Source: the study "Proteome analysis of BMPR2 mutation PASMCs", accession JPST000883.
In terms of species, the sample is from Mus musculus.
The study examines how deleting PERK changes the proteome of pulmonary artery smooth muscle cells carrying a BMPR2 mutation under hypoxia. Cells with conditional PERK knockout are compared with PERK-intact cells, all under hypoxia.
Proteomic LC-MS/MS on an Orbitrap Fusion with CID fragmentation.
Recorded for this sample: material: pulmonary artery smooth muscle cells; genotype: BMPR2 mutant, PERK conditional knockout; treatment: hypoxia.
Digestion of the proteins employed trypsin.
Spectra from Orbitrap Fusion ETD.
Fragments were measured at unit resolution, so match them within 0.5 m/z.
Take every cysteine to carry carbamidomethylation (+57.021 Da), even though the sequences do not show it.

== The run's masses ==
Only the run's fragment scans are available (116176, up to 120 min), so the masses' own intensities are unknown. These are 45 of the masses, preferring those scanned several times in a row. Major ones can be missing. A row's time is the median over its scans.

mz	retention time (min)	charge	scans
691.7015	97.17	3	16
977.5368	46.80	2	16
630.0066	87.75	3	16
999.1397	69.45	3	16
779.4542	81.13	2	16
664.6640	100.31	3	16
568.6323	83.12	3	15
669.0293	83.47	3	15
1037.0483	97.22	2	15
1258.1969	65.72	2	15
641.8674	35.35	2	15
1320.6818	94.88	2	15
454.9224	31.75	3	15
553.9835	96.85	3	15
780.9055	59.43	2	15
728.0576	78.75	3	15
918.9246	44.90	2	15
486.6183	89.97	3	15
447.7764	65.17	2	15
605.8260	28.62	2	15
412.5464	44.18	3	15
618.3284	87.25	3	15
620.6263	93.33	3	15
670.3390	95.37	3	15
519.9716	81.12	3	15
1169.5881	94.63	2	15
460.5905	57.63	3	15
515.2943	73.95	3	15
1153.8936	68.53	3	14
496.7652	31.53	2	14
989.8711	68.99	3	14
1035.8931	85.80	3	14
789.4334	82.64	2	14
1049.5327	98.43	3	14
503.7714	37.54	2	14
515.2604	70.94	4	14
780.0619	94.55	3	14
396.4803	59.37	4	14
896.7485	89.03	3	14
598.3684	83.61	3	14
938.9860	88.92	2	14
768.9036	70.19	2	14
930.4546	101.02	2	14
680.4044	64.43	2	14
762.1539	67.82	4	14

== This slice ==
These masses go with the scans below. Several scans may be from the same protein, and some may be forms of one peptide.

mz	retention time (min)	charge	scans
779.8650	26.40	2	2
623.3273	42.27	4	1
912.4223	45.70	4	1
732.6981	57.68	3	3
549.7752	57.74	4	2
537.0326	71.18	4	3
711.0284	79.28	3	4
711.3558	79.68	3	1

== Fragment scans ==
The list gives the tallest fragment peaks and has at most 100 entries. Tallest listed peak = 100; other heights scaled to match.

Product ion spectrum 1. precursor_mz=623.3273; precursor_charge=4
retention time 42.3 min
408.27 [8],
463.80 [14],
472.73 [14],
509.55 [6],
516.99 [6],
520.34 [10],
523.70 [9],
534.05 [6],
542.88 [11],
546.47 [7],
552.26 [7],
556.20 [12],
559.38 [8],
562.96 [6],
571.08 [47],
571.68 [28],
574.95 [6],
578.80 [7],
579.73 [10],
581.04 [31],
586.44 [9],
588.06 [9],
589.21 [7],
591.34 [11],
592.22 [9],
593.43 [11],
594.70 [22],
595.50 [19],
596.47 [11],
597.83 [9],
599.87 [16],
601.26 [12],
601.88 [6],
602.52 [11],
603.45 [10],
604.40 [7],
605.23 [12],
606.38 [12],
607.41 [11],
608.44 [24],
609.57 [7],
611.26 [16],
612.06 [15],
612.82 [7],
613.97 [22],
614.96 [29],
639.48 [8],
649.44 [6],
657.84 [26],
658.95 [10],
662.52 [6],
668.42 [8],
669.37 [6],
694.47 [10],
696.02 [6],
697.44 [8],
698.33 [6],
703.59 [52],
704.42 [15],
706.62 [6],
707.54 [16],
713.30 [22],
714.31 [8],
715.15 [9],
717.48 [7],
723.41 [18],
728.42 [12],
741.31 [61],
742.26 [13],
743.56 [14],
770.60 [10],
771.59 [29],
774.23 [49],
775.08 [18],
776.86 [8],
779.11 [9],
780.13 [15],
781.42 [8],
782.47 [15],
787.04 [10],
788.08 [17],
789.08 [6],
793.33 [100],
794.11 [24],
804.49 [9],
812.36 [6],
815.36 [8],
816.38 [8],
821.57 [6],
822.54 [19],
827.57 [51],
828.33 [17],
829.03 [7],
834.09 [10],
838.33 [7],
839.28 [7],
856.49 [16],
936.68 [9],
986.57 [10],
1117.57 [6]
Peptide call: LGVLHVGQKLEEQDEFEKTYK
Match confidence: 99%
Source protein: Phosphatidylinositol-3-phosphatase SAC1 (Sacm1l, Q9EP69)
Peak labels: y5 668.42, y6 815.36, y11++ 723.41, y12++ 780.13, y15++ 936.68, y17+++ 703.59, y18+++ 741.31, y20+++ 793.33, b5 520.34, b8 804.49, b11++ 588.06, b14++ or y19+++ 774.23

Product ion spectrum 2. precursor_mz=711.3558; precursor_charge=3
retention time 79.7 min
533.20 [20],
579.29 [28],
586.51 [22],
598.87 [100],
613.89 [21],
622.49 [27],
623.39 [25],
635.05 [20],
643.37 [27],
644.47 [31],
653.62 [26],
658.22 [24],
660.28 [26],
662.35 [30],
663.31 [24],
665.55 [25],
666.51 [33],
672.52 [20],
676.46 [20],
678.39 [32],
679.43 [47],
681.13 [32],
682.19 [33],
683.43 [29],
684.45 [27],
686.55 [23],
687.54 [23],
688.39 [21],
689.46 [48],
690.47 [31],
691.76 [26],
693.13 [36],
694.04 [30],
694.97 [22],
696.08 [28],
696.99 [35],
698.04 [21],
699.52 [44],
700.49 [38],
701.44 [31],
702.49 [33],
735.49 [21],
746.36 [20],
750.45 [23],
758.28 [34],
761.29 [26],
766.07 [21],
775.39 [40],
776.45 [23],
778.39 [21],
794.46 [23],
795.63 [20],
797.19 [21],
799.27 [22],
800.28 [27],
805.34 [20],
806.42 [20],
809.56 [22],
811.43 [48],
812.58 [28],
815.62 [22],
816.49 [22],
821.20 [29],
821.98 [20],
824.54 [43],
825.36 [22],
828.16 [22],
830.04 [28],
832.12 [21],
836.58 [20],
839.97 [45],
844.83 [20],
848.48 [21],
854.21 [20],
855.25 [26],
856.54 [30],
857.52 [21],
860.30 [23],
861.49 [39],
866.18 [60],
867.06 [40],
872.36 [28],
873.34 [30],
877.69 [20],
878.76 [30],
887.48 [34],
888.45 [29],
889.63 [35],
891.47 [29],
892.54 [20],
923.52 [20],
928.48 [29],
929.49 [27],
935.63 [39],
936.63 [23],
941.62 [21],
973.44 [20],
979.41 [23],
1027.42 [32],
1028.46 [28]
Peptide call: unidentified

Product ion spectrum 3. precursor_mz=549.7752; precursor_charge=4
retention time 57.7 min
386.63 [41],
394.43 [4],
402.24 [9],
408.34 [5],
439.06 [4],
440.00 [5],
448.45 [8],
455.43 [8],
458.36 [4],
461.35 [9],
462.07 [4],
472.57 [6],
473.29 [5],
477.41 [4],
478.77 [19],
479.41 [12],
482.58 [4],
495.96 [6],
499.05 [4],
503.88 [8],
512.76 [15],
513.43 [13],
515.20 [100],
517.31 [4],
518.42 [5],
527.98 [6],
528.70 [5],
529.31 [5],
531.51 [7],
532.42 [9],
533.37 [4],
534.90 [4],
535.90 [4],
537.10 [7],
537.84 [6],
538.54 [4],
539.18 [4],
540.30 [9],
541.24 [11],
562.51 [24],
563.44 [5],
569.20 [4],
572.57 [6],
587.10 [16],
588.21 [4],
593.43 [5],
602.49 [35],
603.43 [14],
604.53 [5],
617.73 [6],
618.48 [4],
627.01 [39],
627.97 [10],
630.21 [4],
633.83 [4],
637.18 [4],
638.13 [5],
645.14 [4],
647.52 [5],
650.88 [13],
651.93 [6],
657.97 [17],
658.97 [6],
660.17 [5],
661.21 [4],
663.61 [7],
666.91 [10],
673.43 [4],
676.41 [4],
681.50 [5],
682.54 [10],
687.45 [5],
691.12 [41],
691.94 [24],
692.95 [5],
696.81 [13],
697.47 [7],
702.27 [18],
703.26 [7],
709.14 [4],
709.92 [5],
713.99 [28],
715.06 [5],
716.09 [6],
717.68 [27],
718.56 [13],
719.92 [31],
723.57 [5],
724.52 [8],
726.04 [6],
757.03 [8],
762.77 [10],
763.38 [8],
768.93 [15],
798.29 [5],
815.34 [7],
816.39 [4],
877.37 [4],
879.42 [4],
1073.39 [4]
Peptide call: LENTEDIEEVEQHIQTIR
Match confidence: 99%
Source protein: Lysosomal cobalamin transport escort protein LMBD1 (Lmbrd1, Q8K0B2)
Peak labels: y4 517.31, y7++ 448.45, y8++ 512.76, y9++ 562.51, y10++ 627.01, y11++ 691.12, y11+++ 461.35, b4 458.36, b6 702.27, b7 815.34, b9 1073.39, y11-H2O++ 682.54, b10++ or b5 587.10, b6 isotope 703.26, b7 isotope 816.39

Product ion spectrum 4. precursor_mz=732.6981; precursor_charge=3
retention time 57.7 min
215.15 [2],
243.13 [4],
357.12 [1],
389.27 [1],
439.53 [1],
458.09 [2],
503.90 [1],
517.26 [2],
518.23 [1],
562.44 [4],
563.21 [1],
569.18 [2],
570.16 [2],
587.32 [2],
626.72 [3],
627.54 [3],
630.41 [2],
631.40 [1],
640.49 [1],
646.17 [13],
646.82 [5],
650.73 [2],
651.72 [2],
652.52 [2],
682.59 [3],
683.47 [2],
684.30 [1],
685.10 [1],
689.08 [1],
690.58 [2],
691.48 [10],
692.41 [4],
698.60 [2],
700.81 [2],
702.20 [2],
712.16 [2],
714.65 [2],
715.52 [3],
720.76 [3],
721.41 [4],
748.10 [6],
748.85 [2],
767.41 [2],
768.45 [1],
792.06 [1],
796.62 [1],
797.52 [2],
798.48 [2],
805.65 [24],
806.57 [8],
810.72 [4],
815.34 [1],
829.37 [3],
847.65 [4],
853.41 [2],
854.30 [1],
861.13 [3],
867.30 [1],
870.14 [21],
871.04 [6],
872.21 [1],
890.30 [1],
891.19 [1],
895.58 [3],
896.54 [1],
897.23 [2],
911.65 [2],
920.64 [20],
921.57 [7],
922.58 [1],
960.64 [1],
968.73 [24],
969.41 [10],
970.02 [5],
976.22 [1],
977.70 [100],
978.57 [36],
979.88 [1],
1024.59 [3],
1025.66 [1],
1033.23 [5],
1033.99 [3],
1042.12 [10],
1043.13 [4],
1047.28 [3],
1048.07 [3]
The same neutral mass as scan 3, at another charge and at about the same time. Recurring here: scan 3's b6, y9++ and y11++.
Peptide call: LENTEDIEEVEQHIQTIR
Match confidence: 99%
Source protein: Lysosomal cobalamin transport escort protein LMBD1 (Lmbrd1, Q8K0B2)
Peak labels: y8 1024.59, y9++ 562.44, y11++ 691.48, y12++ 748.10, y13++ 805.65, y14++ 870.14, y15++ 920.64, y16++ 977.70, y17++ 1042.12, b2 243.13, b6 702.20, b12++ 715.52, y16-H2O++ 968.73, y16-H2O+++ 646.17, a2 215.15, y8 isotope 1025.66

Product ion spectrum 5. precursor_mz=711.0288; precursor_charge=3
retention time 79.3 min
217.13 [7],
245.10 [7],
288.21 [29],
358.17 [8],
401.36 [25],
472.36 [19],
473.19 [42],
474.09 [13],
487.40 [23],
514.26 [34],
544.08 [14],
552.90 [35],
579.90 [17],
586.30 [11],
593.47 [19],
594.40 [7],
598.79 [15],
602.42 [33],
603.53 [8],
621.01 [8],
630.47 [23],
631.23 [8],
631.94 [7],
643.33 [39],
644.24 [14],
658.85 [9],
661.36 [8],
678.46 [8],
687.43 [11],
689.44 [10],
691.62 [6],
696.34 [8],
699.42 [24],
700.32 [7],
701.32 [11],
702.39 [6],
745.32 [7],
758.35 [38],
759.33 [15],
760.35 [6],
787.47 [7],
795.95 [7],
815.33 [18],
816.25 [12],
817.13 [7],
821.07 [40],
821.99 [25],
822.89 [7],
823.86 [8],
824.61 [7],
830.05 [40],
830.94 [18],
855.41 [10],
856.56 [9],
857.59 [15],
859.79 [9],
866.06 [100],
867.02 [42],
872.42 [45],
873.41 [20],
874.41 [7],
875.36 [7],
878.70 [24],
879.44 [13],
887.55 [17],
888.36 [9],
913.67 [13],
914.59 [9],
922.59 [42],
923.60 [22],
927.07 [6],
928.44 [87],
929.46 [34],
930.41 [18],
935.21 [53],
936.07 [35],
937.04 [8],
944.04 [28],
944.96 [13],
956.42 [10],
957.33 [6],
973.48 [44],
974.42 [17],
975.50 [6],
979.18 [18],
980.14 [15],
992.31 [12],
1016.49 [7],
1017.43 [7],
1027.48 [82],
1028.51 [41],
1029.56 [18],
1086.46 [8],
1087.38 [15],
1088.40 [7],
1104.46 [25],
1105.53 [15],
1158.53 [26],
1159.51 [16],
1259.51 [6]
Peptide call: MLLDPMGGIVMTNDGNAILR
Match confidence: 99%
Source protein: T-complex protein 1 subunit gamma (Cct3, P80318)
Peak labels: y2 288.21, y3 401.36, y4 472.36, y5 586.30, y6 643.33, y8 872.42, y9 973.48, y9++ 487.40, y10 1104.46, y10++ 552.90, y11++ 602.42, y12++ 658.85, y16++ 830.05, y17++ 887.55, y18++ 944.04, b2 245.10, b3 358.17, b4 473.19, b6 701.32, b8 815.33, b9 928.44, b10 1027.48, b10++ 514.26, b11 1158.53, b11++ 579.90, b12 1259.51, b12++ 630.47, b14++ 745.32, b17++ 866.06, b18++ 922.59, b19++ 979.18, y8-NH3 855.41, y9-NH3 956.42, y10-H2O 1086.46, a2 217.13, b13++ or y13++ 687.43, y7 or b7 758.35, b4 isotope 474.09, y6 isotope 644.24, b6 isotope 702.39, b8 isotope 816.25, y8 isotope 873.41, b9 isotope 929.46, y9-NH3 isotope 957.33, y9 isotope 974.42, b10 isotope 1028.51, y10 isotope 1105.53, b11 isotope 1159.51

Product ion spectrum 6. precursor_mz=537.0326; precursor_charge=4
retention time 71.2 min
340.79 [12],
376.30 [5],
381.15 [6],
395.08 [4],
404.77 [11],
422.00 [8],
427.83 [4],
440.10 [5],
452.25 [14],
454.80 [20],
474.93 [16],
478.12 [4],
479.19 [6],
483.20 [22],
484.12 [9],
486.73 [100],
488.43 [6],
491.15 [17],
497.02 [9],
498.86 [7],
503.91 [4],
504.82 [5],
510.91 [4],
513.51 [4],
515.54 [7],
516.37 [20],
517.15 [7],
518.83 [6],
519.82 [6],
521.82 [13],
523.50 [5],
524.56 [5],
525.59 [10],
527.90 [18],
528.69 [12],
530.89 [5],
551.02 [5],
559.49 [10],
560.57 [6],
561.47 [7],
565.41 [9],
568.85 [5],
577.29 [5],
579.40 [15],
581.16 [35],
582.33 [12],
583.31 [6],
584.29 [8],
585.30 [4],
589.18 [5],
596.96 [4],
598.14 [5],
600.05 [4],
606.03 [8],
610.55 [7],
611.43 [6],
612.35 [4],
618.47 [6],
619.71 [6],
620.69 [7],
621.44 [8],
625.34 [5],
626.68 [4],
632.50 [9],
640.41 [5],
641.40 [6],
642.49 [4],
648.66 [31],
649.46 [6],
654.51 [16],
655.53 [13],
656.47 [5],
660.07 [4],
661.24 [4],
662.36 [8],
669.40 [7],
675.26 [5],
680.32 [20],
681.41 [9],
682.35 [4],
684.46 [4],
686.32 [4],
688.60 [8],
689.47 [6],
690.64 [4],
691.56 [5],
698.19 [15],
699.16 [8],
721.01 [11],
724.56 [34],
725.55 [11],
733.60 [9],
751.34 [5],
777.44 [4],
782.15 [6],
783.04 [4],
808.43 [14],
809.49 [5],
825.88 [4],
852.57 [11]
Peptide call: LAPITSDPTEAAAVGAVEASFK
Match confidence: 99%
Source protein: Pyruvate kinase PKM (Pkm, P52480)
Peak labels: y3 381.15, y4 452.25, y5 581.16, y6 680.32, y7 751.34, y8 808.43, y8++ 404.77, y11++ 525.59, y15++ 724.56, b16++ 733.60, y5 isotope 582.33, y6 isotope 681.41, y8 isotope 809.49

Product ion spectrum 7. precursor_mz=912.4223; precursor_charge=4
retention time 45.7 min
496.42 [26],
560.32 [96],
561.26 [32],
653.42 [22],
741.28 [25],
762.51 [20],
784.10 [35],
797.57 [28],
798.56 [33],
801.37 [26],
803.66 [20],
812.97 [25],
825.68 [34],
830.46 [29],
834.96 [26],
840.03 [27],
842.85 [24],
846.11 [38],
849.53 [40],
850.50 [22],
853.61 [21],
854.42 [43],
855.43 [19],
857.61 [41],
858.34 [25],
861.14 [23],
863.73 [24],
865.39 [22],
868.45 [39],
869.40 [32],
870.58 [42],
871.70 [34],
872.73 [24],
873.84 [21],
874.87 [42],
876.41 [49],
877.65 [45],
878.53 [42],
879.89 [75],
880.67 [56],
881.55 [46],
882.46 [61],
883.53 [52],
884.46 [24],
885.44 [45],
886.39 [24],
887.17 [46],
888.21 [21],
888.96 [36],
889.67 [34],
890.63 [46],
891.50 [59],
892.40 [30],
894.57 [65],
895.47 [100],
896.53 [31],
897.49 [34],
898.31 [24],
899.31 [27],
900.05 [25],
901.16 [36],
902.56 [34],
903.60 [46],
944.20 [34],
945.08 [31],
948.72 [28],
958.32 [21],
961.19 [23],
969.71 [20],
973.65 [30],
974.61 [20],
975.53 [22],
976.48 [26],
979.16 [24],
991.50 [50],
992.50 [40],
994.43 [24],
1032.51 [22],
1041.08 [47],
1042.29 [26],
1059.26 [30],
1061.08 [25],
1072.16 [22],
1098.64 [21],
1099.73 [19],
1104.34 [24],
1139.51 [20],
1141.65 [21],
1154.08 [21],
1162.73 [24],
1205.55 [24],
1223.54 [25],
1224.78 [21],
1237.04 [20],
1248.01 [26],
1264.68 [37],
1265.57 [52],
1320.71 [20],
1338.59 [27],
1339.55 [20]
Peptide call: RYNPPIIHQGFQDTSSDCCFSYATQIPCKR
Match confidence: 99%
Source protein: C-C motif chemokine 6 (Ccl6, P27784)
Peak labels: y4 560.32, y6 801.37, y7 902.56, y8 973.65, y10 1223.54, y17++ 1041.08, y18++ 1098.64, y19++ 1162.73, y21++ 1264.68, b6 741.28, b7 854.42, b8 991.50, b8++ 496.42, b13++ 784.10, b17++ 979.16, b18++ 1059.26, y10-H2O 1205.55, y4 isotope 561.26, b7 isotope 855.43, y8 isotope 974.61, b8 isotope 992.50

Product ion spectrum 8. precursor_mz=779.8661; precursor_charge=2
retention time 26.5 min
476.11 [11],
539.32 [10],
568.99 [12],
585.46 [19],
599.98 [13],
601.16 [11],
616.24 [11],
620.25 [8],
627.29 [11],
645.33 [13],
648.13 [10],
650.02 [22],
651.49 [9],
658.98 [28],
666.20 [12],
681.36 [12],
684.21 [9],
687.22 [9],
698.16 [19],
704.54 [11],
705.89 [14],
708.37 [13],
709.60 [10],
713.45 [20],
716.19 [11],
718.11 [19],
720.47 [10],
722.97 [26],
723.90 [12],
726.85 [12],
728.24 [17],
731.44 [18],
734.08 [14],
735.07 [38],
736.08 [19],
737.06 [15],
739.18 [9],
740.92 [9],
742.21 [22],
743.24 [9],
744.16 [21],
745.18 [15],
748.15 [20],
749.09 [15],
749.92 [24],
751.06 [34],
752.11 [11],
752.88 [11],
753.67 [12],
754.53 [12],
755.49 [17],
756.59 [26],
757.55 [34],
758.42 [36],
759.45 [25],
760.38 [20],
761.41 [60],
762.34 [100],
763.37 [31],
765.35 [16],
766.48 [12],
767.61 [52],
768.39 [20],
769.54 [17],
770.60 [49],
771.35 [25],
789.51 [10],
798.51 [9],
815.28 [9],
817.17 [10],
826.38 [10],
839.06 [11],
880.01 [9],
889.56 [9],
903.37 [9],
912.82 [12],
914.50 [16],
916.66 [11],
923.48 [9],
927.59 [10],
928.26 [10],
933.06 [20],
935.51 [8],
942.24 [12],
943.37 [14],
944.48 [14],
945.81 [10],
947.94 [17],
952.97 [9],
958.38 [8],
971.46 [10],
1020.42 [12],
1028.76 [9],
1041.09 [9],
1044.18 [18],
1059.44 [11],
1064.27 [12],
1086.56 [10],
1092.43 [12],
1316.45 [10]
Peptide call: LEEQDEFEKTYK
Match confidence: 90%
Source protein: Phosphatidylinositol-3-phosphatase SAC1 (Sacm1l, Q9EP69)
Peak labels: y4 539.32, y6 815.28, y8 1059.44, y10 1316.45, b6 744.16, b8 1020.42, p-H2O++ 770.60

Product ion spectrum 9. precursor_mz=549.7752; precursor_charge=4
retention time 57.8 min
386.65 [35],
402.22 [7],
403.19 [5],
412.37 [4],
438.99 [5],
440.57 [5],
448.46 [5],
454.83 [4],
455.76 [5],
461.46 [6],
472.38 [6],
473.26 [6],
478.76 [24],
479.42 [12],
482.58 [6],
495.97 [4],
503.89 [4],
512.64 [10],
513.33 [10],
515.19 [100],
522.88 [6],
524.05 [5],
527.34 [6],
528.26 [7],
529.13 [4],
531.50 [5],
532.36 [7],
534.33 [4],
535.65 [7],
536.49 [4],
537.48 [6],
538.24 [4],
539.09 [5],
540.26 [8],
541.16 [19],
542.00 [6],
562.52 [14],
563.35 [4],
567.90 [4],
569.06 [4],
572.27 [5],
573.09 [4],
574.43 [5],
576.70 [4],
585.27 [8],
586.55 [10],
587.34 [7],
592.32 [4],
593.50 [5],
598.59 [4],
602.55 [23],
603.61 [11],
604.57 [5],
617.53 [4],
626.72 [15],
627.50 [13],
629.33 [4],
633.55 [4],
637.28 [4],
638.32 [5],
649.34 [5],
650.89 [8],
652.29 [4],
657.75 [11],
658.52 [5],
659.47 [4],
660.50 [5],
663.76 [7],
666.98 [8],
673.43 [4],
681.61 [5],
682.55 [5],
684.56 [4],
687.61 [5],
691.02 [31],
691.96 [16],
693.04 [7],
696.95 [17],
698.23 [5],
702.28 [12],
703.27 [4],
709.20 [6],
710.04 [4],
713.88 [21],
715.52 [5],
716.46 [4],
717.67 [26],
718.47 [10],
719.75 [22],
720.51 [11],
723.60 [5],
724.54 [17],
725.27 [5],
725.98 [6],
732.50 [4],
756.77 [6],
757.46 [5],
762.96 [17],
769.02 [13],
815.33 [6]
Same precursor as scan 3 and at about the same time. Recurring here: scan 3's b6, y9++, y10++ and y11++.
Peptide call: LENTEDIEEVEQHIQTIR
Match confidence: 90%
Source protein: Lysosomal cobalamin transport escort protein LMBD1 (Lmbrd1, Q8K0B2)
Peak labels: y9++ 562.52, y10++ 626.72, y11++ 691.02, b6 702.28, b6 isotope 703.27

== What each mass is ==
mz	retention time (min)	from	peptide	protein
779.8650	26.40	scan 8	LEEQDEFEKTYK	Sacm1l
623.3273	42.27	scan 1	LGVLHVGQKLEEQDEFEKTYK	Sacm1l
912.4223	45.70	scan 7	RYNPPIIHQGFQDTSSDCCFSYATQIPCKR	Ccl6
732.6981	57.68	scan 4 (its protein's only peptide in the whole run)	LENTEDIEEVEQHIQTIR	Lmbrd1 (rests on one peptide)
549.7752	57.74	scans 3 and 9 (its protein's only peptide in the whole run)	LENTEDIEEVEQHIQTIR	Lmbrd1 (rests on one peptide)
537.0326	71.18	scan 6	LAPITSDPTEAAAVGAVEASFK	Pkm
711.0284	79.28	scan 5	MLLDPMGGIVMTNDGNAILR	Cct3
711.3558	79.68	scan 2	not assigned	-

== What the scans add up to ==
- Scans 1 and 8: 2 peptides of Phosphatidylinositol-3-phosphatase SAC1 (Sacm1l, Q9EP69). These scans cover residues 415-435 of its 587 residues.